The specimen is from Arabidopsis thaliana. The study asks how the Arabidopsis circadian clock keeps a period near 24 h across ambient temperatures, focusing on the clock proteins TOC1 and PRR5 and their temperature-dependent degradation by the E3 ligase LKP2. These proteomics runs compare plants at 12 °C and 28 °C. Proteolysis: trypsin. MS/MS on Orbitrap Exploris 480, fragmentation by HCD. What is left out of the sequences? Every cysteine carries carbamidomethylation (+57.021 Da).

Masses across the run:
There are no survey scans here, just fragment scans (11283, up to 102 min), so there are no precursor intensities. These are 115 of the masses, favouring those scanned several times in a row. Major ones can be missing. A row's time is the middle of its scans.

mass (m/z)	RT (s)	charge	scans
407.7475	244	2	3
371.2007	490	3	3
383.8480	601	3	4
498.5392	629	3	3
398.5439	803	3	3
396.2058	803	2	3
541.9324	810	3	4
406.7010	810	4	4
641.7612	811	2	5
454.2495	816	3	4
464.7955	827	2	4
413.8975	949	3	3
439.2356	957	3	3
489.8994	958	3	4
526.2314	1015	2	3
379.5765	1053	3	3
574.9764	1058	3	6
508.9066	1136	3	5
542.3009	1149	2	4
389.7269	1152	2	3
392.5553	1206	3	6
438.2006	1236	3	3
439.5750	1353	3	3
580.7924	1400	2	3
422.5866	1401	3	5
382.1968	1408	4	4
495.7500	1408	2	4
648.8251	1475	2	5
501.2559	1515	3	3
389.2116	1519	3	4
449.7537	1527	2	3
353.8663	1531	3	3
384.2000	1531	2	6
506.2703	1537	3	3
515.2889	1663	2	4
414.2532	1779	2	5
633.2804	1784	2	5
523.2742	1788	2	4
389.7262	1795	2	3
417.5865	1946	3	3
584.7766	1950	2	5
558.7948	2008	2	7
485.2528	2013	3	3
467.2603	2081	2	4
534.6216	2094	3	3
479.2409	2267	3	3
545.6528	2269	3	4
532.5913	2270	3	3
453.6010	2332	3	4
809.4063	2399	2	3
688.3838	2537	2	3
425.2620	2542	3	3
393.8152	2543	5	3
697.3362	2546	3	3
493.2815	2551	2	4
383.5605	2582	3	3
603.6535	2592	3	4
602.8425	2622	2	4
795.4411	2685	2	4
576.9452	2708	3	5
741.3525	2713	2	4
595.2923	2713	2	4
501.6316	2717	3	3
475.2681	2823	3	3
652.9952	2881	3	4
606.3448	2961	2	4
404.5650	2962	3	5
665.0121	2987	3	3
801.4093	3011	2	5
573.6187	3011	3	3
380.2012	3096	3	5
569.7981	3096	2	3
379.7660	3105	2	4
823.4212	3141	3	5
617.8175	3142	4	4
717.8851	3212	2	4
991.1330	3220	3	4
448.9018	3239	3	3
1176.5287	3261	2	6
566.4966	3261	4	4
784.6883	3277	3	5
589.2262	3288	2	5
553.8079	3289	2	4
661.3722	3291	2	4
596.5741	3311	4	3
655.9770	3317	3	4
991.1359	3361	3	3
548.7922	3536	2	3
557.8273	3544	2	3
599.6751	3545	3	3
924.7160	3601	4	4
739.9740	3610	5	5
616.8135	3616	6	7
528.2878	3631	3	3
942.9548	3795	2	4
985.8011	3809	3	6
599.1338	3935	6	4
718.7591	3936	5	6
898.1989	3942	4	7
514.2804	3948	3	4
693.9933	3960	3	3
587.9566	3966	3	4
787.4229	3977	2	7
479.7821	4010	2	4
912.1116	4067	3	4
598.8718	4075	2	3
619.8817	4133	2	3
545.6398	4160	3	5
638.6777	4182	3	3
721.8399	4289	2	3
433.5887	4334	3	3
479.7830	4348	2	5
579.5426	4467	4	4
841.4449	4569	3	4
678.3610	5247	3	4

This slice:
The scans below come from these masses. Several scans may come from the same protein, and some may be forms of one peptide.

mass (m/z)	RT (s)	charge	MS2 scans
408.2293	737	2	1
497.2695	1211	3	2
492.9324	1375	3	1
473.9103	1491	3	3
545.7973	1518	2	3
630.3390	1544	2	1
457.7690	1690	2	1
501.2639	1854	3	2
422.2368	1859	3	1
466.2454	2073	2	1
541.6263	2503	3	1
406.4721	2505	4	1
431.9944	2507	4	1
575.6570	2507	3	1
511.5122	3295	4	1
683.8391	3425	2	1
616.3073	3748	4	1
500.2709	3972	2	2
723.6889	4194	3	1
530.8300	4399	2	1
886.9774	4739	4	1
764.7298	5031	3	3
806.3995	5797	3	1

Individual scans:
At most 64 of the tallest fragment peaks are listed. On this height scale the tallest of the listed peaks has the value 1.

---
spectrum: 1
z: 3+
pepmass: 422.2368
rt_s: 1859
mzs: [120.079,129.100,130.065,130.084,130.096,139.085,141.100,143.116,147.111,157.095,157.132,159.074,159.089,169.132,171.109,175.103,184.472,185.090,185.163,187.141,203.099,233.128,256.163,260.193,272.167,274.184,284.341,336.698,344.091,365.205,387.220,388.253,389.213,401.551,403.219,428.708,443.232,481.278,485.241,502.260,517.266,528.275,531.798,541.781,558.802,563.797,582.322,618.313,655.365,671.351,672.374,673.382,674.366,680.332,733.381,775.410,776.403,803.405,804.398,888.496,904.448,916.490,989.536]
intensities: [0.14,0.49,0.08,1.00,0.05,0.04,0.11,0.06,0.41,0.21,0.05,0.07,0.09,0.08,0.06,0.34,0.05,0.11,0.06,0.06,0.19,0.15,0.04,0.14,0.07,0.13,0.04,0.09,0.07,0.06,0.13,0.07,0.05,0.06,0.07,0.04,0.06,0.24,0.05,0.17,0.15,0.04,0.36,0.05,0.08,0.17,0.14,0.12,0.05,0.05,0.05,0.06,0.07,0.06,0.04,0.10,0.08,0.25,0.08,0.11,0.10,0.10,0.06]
Fragment ions:
y1 147.111
y2 260.193
y4 388.253
y9²⁺ 481.278
y10²⁺ 531.798
y11²⁺ 582.322
b2 203.099
y1-H2O 129.100
y1-NH3 130.084
b2-H2O 185.090
a2 175.103
internal-FGAL 389.213
imm. F 120.079
Best hit: TTTGNRVFGALK (almost certain, 99%)
Protein: Large ribosomal subunit protein uL18z (RPL5A, Q8LBI1) (or a close relative)

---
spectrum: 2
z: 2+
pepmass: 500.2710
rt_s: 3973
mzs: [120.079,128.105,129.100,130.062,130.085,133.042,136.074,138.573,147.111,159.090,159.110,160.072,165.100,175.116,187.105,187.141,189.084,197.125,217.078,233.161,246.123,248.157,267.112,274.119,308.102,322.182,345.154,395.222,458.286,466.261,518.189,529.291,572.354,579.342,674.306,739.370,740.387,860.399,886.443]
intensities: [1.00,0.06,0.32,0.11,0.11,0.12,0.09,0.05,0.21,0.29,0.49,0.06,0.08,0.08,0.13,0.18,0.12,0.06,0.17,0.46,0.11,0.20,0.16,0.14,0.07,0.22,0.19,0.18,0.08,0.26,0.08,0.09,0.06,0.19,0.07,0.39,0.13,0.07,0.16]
Fragment ions:
y1 147.111
y2 248.157
y3 395.222
y4 466.261
y5 579.342
y6 739.370
y7 886.443
y1-H2O 129.100
y1-NH3 130.085
a2 233.161
internal-CI-CO 246.123
internal-CI 274.119
internal-FC 308.102
internal-CIA 345.154
imm. F 120.079
imm. C(cam) 133.042
Best hit: LFCIAFTK (almost certain, 99%)
Protein: Small ribosomal subunit protein eS1z (RPS3AA, Q9CAV0)

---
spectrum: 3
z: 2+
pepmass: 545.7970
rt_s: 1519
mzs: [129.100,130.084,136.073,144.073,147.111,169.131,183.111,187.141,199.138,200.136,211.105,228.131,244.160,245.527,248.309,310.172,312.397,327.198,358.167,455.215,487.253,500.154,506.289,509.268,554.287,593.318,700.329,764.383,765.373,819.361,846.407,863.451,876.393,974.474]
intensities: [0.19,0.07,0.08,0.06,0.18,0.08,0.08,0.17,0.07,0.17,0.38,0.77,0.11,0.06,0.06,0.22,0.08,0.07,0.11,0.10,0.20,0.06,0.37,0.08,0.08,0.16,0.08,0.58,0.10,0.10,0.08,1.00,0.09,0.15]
Fragment ions:
y1 147.111
y2 310.172
y4 506.289
y5 593.318
y7 764.383
y8 863.451
b2 228.131
b3 327.198
y1-H2O 129.100
y1-NH3 130.084
y9-NH3 974.474
y9-H2O²⁺ 487.253
b2-NH3 211.105
a2 200.136
internal-VGNS 358.167
imm. Y 136.073
Best hit: VQVGNSPVYK (almost certain, 99%)
Protein: non-specific serine/threonine protein kinase (AXX17_At3g03350, A0A384KXE3)

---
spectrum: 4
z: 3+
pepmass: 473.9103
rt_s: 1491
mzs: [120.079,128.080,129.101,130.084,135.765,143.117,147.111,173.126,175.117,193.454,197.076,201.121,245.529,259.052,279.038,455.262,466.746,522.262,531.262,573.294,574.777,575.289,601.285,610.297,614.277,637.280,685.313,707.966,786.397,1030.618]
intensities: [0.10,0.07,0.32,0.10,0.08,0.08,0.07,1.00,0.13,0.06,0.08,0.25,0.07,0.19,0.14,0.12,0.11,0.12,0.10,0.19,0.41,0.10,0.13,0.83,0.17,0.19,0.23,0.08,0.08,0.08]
Fragment ions:
y1 175.117
y8²⁺ 466.746
y9²⁺ 531.262
y10²⁺ 574.777
y11²⁺ 610.297
b2 201.121
y9-H2O²⁺ 522.262
a2 173.126
Best hit: SLASEESASLNRR (highly likely, 90%)
Protein: BTB/POZ domain-containing protein POB1 (POB1, Q9FPW6)

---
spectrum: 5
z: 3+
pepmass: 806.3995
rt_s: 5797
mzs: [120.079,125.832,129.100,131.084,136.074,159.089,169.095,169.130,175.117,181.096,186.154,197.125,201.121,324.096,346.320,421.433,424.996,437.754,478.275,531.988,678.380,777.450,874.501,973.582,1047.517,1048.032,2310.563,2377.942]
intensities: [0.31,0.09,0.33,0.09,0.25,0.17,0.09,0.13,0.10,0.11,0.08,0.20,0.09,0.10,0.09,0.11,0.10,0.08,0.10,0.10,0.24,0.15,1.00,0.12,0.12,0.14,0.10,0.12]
Fragment ions:
y1 175.117
y4 478.275
y6 678.380
y7 777.450
y8 874.501
y8²⁺ 437.754
y9 973.582
imm. F 120.079
Best hit: LGMMSFFEEDGTVVPVTVVGFR (about even, 60%); else other (about even, 40%)
Protein: Large ribosomal subunit protein uL3c (RPL3A, Q9SKX4), if the peptide is right

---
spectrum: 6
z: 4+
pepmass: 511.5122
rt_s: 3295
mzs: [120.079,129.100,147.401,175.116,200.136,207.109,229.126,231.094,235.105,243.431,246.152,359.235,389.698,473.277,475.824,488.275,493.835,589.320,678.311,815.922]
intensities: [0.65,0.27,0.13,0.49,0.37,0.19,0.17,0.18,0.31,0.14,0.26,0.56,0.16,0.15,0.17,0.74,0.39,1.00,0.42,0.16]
Fragment ions:
y1 175.116
y2 246.152
y3 359.235
y4 488.275
y5 589.320
b7²⁺ 389.698
b12²⁺ 678.311
y2-NH3 229.126
a2 200.136
internal-SF-CO 207.109
internal-TE 231.094
internal-SF 235.105
imm. F 120.079
Best hit: NIKHNGNISFDDVTEIAR (highly likely, 90%)
Protein: Large ribosomal subunit protein uL11y (RPL12B, Q9LFH5) (or a close relative)

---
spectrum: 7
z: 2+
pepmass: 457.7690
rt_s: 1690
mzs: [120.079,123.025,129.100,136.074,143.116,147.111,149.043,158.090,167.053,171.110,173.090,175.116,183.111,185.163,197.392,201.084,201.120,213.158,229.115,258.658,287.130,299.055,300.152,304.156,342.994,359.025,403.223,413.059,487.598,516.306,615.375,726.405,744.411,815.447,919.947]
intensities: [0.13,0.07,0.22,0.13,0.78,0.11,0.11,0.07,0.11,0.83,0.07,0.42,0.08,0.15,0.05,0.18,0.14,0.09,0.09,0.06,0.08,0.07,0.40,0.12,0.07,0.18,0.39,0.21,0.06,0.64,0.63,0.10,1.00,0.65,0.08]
Fragment ions:
y1 175.116
y2 304.156
y3 403.223
y4 516.306
y4²⁺ 258.658
y5 615.375
y6 744.411
y7 815.447
b2 171.110
b3 300.152
y1-NH3 158.090
y2-NH3 287.130
y6-H2O 726.405
a2 143.116
internal-AE-CO 173.090
internal-VI-CO 185.163
internal-AE 201.084
internal-EV-CO 201.120
internal-VI 213.158
internal-EV 229.115
Best hit: VAEVIVER (almost certain, 99%)
Protein: Protein IQ-DOMAIN 2 (IQD2, Q93ZH7)

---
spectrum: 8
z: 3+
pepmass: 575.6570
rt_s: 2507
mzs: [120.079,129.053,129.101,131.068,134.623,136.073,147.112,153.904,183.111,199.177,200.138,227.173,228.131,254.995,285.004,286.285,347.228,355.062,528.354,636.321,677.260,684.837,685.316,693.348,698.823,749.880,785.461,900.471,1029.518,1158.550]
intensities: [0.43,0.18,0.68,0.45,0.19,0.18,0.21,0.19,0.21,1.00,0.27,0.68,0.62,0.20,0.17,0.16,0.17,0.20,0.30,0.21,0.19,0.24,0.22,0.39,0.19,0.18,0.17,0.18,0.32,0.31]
Fragment ions:
y1 147.112
y4 528.354
y6 785.461
y7 900.471
y8 1029.518
y9 1158.550
y10²⁺ 636.321
y11²⁺ 693.348
y12²⁺ 749.880
b2 227.173
y1-H2O 129.101
y11-NH3²⁺ 684.837
a2 199.177
Best hit: LLINLEEDEQPRKK (almost certain, 99%)
Protein: non-specific serine/threonine protein kinase (AXX17_At3g03350, A0A384KXE3)

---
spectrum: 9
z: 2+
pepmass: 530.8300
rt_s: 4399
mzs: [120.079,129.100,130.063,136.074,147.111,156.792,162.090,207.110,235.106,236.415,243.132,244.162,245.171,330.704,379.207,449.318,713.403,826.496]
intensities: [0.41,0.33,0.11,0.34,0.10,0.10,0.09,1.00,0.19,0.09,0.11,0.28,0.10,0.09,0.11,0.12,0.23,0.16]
Fragment ions: -
Best hit: no confident match

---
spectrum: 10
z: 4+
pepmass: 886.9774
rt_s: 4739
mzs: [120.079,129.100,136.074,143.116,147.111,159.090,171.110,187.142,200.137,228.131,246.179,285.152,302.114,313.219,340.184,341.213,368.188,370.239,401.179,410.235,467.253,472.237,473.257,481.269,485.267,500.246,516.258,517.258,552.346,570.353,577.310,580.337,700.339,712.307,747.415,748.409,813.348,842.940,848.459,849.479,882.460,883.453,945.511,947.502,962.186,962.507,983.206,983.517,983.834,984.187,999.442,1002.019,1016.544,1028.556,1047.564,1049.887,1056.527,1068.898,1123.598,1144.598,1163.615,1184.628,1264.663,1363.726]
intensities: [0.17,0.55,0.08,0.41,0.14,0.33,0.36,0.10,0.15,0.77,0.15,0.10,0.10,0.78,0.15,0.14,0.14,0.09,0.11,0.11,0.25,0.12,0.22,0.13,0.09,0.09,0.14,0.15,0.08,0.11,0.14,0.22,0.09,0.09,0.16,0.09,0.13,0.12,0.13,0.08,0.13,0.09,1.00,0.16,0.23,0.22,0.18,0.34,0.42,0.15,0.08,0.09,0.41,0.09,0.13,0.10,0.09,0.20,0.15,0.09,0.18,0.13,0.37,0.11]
Fragment ions:
y1 147.111
y2 246.179
y5 577.310
y7 747.415
y8 848.459
y9 945.511
y9²⁺ 473.257
y10 1016.544
y11 1163.615
y12 1264.663
y13 1363.726
y17²⁺ 882.460
y30³⁺ 1049.887
y31³⁺ 1068.898
y34³⁺ 1144.598
b2 171.110
b3 228.131
b4 341.213
y1-H2O 129.100
b6-H2O 481.269
b7-H2O 580.337
a2 143.116
a3 200.137
a4 313.219
internal-GGIG 285.152
internal-PGM[Oxidation] 302.114
internal-PGM[Oxidation]V 401.179
internal-PGM[Oxidation]VV 500.246
imm. F 120.079
Best hit: IGGIGTVPVGRVETGM[Oxidation]IKPGM[Oxidation]VVTFAPTGLTTEVK (highly likely, 90%)
Protein: Elongation factor 1-alpha 1 (A1, P0DH99)

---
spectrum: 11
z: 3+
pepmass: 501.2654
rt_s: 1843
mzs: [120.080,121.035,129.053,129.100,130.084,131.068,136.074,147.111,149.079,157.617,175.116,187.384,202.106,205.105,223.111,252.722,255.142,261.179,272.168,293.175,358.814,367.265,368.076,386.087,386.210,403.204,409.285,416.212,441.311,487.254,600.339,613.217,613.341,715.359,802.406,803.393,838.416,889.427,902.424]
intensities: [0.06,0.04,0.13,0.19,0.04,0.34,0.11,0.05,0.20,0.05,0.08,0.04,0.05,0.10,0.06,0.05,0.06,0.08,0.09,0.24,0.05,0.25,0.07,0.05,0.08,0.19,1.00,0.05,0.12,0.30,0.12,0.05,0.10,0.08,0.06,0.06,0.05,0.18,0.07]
Fragment ions:
y1 175.116
y2 272.168
y3 386.210
y4 487.254
y5 600.339
y6 715.359
y7 802.406
y8 889.427
b3 403.204
b3²⁺ 202.106
b5 613.341
b8 902.424
y2-NH3 255.142
b2-NH3²⁺ 120.080
Best hit: VRM[Oxidation]PISSDLTNPR (almost certain, 99%)
Protein: Bifunctional dTDP-4-dehydrorhamnose 3,5-epimerase/dTDP-4-dehydrorhamnose reductase (NRS/ER, Q9LQ04)

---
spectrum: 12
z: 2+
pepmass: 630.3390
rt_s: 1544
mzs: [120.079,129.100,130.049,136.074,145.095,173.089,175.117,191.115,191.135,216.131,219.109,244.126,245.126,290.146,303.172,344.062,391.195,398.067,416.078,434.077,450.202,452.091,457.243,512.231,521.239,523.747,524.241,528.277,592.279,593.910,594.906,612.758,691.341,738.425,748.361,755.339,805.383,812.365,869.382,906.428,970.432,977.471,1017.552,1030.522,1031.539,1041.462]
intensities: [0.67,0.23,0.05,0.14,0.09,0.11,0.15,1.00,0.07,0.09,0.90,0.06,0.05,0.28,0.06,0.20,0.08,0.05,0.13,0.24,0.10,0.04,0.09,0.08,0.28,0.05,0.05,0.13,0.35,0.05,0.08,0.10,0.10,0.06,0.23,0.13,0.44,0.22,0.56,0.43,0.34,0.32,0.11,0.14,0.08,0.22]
Fragment ions: -
Best hit: unidentified

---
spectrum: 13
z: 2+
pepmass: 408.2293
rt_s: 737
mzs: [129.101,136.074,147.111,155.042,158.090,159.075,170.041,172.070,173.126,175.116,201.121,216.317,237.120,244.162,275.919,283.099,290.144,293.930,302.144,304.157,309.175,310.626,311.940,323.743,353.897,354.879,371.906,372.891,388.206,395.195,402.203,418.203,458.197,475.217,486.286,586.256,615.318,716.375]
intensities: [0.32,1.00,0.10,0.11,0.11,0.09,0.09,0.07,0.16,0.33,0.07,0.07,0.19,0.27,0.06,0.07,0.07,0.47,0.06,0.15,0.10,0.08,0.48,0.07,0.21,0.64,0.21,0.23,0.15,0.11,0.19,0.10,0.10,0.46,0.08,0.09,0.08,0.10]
Fragment ions:
y1 147.111
y2 244.162
y4 486.286
y6 716.375
b2 201.121
y1-H2O 129.101
a2 173.126
Best hit: VTEIEPK (about even, 60%); else SLEIEPK (less likely, 20%); else other (less likely, 20%)
The fragments do not clearly separate these candidates.
Protein: UMP-CMP kinase 3 (UMK3, O04905), if the peptide is right

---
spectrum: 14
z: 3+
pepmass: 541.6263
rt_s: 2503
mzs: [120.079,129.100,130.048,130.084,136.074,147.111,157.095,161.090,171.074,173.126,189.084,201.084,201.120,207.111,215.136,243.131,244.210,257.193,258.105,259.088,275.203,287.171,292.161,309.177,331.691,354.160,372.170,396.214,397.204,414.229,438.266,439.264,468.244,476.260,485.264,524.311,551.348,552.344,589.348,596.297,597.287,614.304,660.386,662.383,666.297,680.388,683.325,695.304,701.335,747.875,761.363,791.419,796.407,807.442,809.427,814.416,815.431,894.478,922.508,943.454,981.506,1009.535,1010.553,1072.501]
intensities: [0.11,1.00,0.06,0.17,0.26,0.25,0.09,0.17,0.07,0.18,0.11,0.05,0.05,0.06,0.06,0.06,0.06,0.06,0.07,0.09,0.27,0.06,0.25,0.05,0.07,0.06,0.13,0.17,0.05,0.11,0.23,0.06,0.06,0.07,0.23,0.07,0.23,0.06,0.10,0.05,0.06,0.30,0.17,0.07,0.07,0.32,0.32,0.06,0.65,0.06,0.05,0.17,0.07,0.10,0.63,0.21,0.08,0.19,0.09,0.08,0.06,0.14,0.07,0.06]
Fragment ions:
y1 147.111
y2 275.203
y3 438.266
y4 551.348
y5 680.388
y6 809.427
y7 922.508
y8 1009.535
y13²⁺ 747.875
b4 414.229
b5 485.264
b6 614.304
b7 701.335
b8 814.416
b9 943.454
b10 1072.501
y1-H2O 129.100
y1-NH3 130.084
y5-H2O 662.383
y5-H2O²⁺ 331.691
y6-H2O 791.419
y6-H2O²⁺ 396.214
b4-NH3 397.204
b6-H2O 596.297
b7-H2O 683.325
b8-H2O 796.407
a3 257.193
internal-GV 157.095
internal-SI-CO 173.126
internal-EA 201.084
internal-SI 201.120
internal-IE-CO 215.136
internal-IE 243.131
internal-EE 259.088
internal-YK 292.161
internal-IEE-H2O 354.160
internal-IEE 372.170
imm. Y 136.074
Best hit: KGVEAESIEELYKK (almost certain, 99%)
Protein: Large ribosomal subunit protein uL18z (RPL5A, Q8LBI1)
Probable co-eluting peptide: TSSFALTEVK, 2+, precursor 541.79. Ions: b2 189.084, y4 476.260, y5 589.348, y6 660.386, y8 894.478, y9 981.506

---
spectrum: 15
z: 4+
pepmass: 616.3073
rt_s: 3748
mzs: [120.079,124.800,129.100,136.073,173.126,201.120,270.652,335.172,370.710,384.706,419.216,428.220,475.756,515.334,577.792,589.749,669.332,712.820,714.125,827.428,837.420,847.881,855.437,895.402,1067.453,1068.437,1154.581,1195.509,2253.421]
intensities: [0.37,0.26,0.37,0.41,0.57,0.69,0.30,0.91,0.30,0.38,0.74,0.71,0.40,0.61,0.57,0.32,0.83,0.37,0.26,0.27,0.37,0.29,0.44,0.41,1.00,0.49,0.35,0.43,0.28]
Fragment ions:
y9 1067.453
y10 1195.509
b4²⁺ 270.652
b5 669.332
b5²⁺ 335.172
b6²⁺ 384.706
b7 855.437
b7²⁺ 428.220
b10 1154.581
b10²⁺ 577.792
y1-H2O 129.100
y10-NH3²⁺ 589.749
b7-H2O 837.420
b7-H2O²⁺ 419.216
b8-H2O²⁺ 475.756
internal-SL-CO 173.126
internal-SL 201.120
imm. F 120.079
imm. Y 136.073
Best hit: HRVFEVSLADLQGDEDNAYRK (highly likely, 90%)
Protein: Small ribosomal subunit protein eS1z (RPS3AA, Q9CAV0)

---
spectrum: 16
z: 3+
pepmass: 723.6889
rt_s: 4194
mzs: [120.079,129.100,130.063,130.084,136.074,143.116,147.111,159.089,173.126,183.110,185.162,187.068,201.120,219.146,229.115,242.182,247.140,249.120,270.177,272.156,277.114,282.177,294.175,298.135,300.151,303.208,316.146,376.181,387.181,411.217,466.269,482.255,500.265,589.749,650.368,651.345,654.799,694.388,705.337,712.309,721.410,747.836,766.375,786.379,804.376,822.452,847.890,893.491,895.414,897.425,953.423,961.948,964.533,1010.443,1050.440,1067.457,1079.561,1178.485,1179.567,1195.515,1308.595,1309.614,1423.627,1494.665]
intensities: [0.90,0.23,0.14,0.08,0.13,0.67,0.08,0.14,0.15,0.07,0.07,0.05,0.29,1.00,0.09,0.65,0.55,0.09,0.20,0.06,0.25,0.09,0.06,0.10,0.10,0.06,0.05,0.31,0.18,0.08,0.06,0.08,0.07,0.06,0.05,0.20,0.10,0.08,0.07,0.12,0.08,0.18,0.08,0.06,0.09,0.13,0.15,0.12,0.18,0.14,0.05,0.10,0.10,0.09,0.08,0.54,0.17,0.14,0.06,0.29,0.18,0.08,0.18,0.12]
Against scan 15, the neutral mass is about 293.16 Da lighter. Shared peaks include that scan's y9 and y10. Moved by the same mass: that scan's b5 to 376.181 (b3 here).
Fragment ions:
y1 147.111
y2 303.208
y3 466.269
y5 651.345
y6 766.375
y7 895.414
y8 1010.443
y9 1067.457
y10 1195.515
y11 1308.595
y11²⁺ 654.799
y12 1423.627
y12²⁺ 712.309
y13 1494.665
y13²⁺ 747.836
y14²⁺ 804.376
y15²⁺ 847.890
y16²⁺ 897.425
y17²⁺ 961.948
b2 247.140
b3 376.181
y1-H2O 129.100
y1-NH3 130.084
y9-NH3 1050.440
y10-NH3 1178.485
y10-NH3²⁺ 589.749
y17-NH3²⁺ 953.423
a2 219.146
internal-SL-CO 173.126
internal-SL-H2O 183.110
internal-AD 187.068
internal-SL 201.120
internal-EV 229.115
internal-FE-CO 249.120
internal-SLA 272.156
internal-FE 277.114
internal-EVS-H2O 298.135
internal-LAD 300.151
internal-EVS 316.146
internal-SLAD 387.181
imm. F 120.079
imm. Y 136.074
Best hit: VFEVSLADLQGDEDNAYRK (almost certain, 99%)
Protein: Small ribosomal subunit protein eS1z (RPS3AA, Q9CAV0)

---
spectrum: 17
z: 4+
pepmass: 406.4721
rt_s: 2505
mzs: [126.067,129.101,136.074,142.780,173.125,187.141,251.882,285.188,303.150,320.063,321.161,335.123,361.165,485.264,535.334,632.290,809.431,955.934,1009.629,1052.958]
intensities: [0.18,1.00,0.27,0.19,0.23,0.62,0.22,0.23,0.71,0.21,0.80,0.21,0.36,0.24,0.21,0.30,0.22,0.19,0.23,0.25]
Fragment ions:
y6 809.431
b3 285.188
b5 485.264
y1-H2O 129.101
imm. Y 136.074
Best hit: KGVEAESIEELYKK (about even, 60%); else other (about even, 40%)
Protein: Large ribosomal subunit protein uL18z (RPL5A, Q8LBI1), if the peptide is right

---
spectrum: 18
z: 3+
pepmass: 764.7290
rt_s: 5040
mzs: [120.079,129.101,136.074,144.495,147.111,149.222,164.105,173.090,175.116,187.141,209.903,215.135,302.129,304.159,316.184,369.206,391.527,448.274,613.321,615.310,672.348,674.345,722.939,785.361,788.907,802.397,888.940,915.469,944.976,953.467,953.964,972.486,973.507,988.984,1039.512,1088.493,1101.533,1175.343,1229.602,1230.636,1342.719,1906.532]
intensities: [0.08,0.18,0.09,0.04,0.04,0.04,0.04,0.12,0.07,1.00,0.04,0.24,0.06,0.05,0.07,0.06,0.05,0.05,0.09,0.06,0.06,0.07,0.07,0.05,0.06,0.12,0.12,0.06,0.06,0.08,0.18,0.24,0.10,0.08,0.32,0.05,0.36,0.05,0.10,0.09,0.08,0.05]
Fragment ions:
y1 175.116
y2 304.159
y5 674.345
y6 802.397
y7 915.469
y8 972.486
y9 1101.533
y10²⁺ 615.310
y11 1342.719
y13²⁺ 788.907
y15²⁺ 888.940
y16²⁺ 953.467
y17²⁺ 988.984
y18²⁺ 1039.512
b2 215.135
b3 316.184
y16-NH3²⁺ 944.976
b4-H2O 369.206
b8-H2O 785.361
a2 187.141
internal-TA 173.090
internal-TAE 302.129
imm. F 120.079
y16²⁺ 13C 953.964
Best hit: TLTAEAESFLKEGIQEQLER (almost certain, 99%)
Protein: ATP synthase subunit alpha, chloroplastic (atpA, P56757)

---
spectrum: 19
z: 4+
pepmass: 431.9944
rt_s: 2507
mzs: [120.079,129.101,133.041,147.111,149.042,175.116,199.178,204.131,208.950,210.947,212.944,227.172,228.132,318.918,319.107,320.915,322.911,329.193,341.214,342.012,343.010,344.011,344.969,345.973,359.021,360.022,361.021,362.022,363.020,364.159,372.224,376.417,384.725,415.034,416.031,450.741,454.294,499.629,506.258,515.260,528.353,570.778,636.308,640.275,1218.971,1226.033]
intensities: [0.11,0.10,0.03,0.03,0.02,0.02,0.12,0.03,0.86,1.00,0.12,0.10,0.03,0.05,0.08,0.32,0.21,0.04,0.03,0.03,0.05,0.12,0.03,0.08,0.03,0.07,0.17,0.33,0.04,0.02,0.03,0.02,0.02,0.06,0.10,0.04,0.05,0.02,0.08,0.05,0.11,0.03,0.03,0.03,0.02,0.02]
The same neutral mass as scan 8, in a different charge state and at about the same time. The peaks in common include that scan's b2, y1 and y4.
Fragment ions:
y1 147.111
y4 528.353
y7²⁺ 450.741
y8²⁺ 515.260
b2 227.172
b4 454.294
y1-H2O 129.101
y8-H2O²⁺ 506.258
y9-H2O²⁺ 570.778
a2 199.178
Best hit: LLINLEEDEQPRKK (highly likely, 90%)
Protein: non-specific serine/threonine protein kinase (AXX17_At3g03350, A0A384KXE3)

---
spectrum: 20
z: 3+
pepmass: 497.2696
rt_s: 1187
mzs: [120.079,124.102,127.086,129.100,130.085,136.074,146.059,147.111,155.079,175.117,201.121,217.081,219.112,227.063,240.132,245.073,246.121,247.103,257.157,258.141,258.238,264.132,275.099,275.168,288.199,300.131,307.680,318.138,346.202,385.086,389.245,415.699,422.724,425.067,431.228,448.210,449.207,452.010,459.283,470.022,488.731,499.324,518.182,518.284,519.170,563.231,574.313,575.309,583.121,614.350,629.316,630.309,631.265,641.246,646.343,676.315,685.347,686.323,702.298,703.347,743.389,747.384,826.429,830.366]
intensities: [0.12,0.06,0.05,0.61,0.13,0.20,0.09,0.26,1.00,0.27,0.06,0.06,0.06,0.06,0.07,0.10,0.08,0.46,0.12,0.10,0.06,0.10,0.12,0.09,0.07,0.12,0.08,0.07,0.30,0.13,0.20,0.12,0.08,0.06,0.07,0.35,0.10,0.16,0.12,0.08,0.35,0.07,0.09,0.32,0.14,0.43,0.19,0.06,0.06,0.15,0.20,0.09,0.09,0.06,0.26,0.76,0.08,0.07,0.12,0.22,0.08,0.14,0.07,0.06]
Fragment ions:
y1 175.117
y2 288.199
y3 389.245
y4 518.284
y5 646.343
y6 747.384
b4 499.324
b5 614.350
b5²⁺ 307.680
b6 743.389
b7²⁺ 422.724
y5-NH3 629.316
b7-H2O 826.429
Best hit: RKLTDETQETLR (about even, 50%); else RKITDETQETLR (about even, 50%)
Mass alone cannot separate the I and L versions.
Protein: non-specific serine/threonine protein kinase (AXX17_At3g03350, A0A384KXE3)

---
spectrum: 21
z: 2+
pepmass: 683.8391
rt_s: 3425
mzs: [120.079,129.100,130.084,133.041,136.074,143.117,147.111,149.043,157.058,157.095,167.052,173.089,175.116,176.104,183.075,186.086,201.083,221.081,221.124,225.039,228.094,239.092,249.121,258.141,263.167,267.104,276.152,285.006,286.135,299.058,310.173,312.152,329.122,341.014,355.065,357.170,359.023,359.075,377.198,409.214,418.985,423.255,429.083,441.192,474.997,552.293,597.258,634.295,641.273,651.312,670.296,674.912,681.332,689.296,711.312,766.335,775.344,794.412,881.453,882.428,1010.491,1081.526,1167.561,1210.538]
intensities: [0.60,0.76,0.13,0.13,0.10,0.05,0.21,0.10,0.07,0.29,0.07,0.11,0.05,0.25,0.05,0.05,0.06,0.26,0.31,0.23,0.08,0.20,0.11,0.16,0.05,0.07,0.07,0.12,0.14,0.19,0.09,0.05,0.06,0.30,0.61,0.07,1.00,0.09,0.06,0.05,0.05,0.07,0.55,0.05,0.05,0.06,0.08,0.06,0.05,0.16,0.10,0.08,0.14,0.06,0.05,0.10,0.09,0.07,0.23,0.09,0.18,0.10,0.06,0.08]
Fragment ions:
y1 147.111
y2 310.173
y3 423.255
y4 552.293
y5 681.332
y6 794.412
y7 881.453
y8 1010.491
y9 1081.526
b2 157.095
b3 286.135
b4 357.170
y1-NH3 130.084
a2 129.100
a3 258.141
imm. Y 136.074
Best hit: GVEAESIEELYK (almost certain, 99%)
Protein: Large ribosomal subunit protein uL18z (RPL5A, Q8LBI1)

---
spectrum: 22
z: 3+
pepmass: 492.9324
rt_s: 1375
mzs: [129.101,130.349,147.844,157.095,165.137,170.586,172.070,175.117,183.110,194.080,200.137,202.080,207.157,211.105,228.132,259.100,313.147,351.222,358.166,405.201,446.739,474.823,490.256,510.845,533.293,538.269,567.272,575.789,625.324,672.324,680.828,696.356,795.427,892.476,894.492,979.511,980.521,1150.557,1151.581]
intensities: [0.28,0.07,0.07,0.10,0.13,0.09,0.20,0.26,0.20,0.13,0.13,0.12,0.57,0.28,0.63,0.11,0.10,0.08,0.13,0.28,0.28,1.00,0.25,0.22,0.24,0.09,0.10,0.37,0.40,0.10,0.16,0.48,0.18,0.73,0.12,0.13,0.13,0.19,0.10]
Against scan 3, this peptide measures about 386.20 Da heavier. Recurring here: that scan's b2. Moved by the same mass: that scan's y2 to 696.356 (y5 here), y4 to 892.476 (y7 here), y5 to 979.511 (y8 here), y7 to 1150.557 (y10 here).
Fragment ions:
y1 175.117
y3 405.201
y4 533.293
y5 696.356
y6 795.427
y7 892.476
y7²⁺ 446.739
y8 979.511
y8²⁺ 490.256
y10 1150.557
y10²⁺ 575.789
y11²⁺ 625.324
b2 228.132
y9-H2O²⁺ 538.269
y10-NH3²⁺ 567.272
y12-NH3²⁺ 680.828
b2-NH3 211.105
a2 200.137
internal-VG-CO 129.101
internal-VG 157.095
internal-GN 172.070
internal-NS 202.080
internal-GNS 259.100
internal-VGNS 358.166
y8 13C 980.521
Best hit: VQVGNSPVYKTER (almost certain, 99%)
Protein: non-specific serine/threonine protein kinase (AXX17_At3g03350, A0A384KXE3)

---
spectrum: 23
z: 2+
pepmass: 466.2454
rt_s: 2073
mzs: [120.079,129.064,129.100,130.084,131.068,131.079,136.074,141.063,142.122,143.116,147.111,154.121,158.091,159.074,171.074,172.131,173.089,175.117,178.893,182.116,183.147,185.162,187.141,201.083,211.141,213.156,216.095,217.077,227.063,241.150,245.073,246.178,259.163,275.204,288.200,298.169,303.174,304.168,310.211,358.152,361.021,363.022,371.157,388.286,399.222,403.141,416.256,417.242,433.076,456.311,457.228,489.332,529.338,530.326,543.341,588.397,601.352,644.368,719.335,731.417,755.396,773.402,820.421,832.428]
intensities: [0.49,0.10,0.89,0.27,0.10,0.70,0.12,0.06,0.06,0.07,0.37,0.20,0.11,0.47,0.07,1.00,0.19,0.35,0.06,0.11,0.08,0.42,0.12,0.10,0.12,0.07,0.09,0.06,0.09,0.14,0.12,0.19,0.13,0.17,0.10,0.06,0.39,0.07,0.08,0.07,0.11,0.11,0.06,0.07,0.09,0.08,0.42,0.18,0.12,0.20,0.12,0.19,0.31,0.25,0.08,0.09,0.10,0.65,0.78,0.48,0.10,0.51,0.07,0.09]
Fragment ions:
y1 175.117
y3 303.174
y4 416.256
y5 529.338
y6 644.368
y7 773.402
b2 159.074
b4 403.141
y1-NH3 158.091
y7-H2O 755.396
b2-H2O 141.063
a2 131.079
parent-H2O²⁺ 457.228
Best hit: SAEDLLGAR (almost certain, 99%)
Protein: Annexin D4 (ANN4, Q9ZVJ6)

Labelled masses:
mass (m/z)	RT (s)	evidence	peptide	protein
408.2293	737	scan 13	VTEIEPK (uncertain)	UMK3, if the peptide is right
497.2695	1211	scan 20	RKLTDETQETLR (I or L uncertain)	non-specific serine/threonine protein kinase (A0A384KXE3)
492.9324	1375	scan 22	VQVGNSPVYKTER	non-specific serine/threonine protein kinase (A0A384KXE3)
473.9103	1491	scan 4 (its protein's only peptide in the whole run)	SLASEESASLNRR	POB1 (rests on one peptide)
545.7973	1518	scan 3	VQVGNSPVYK	non-specific serine/threonine protein kinase (A0A384KXE3)
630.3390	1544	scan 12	unknown	-
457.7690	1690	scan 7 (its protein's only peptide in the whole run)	VAEVIVER	IQD2 (rests on one peptide)
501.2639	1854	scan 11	VRM[Oxidation]PISSDLTNPR	NRS/ER
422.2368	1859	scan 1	TTTGNRVFGALK	RPL5A (or a close relative)
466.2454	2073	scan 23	SAEDLLGAR	ANN4
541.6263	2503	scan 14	KGVEAESIEELYKK	RPL5A
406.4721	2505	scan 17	KGVEAESIEELYKK (uncertain)	RPL5A, if the peptide is right
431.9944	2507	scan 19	LLINLEEDEQPRKK	non-specific serine/threonine protein kinase (A0A384KXE3)
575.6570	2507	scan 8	LLINLEEDEQPRKK	non-specific serine/threonine protein kinase (A0A384KXE3)
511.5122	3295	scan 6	NIKHNGNISFDDVTEIAR	RPL12B (or a close relative)
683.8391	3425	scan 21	GVEAESIEELYK	RPL5A
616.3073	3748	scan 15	HRVFEVSLADLQGDEDNAYRK	RPS3AA
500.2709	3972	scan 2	LFCIAFTK	RPS3AA
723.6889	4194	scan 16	VFEVSLADLQGDEDNAYRK	RPS3AA
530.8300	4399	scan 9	unknown	-
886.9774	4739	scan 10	IGGIGTVPVGRVETGM[Oxidation]IKPGM[Oxidation]VVTFAPTGLTTEVK	A1
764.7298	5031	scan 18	TLTAEAESFLKEGIQEQLER	atpA
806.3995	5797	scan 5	LGMMSFFEEDGTVVPVTVVGFR (uncertain)	RPL3A, if the peptide is right

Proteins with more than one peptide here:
- Scans 1, 14 and 21: 3 peptides of Large ribosomal subunit protein uL18z (RPL5A, Q8LBI1). These scans cover residues 152-163 and 228-241 of its 301 residues. 1 of the peptides could also come from a close relative. Scan 17 may belong here too.
- Scans 2, 15 and 16: 3 peptides of Small ribosomal subunit protein eS1z (RPS3AA, Q9CAV0). These scans cover residues 63-83 and 137-144 of its 262 residues.
- Scans 3, 8, 19, 20 and 22: 4 peptides of non-specific serine/threonine protein kinase (AXX17_At3g03350, A0A384KXE3). These scans cover residues 132-144, 442-455 and 661-672 of its 701 residues.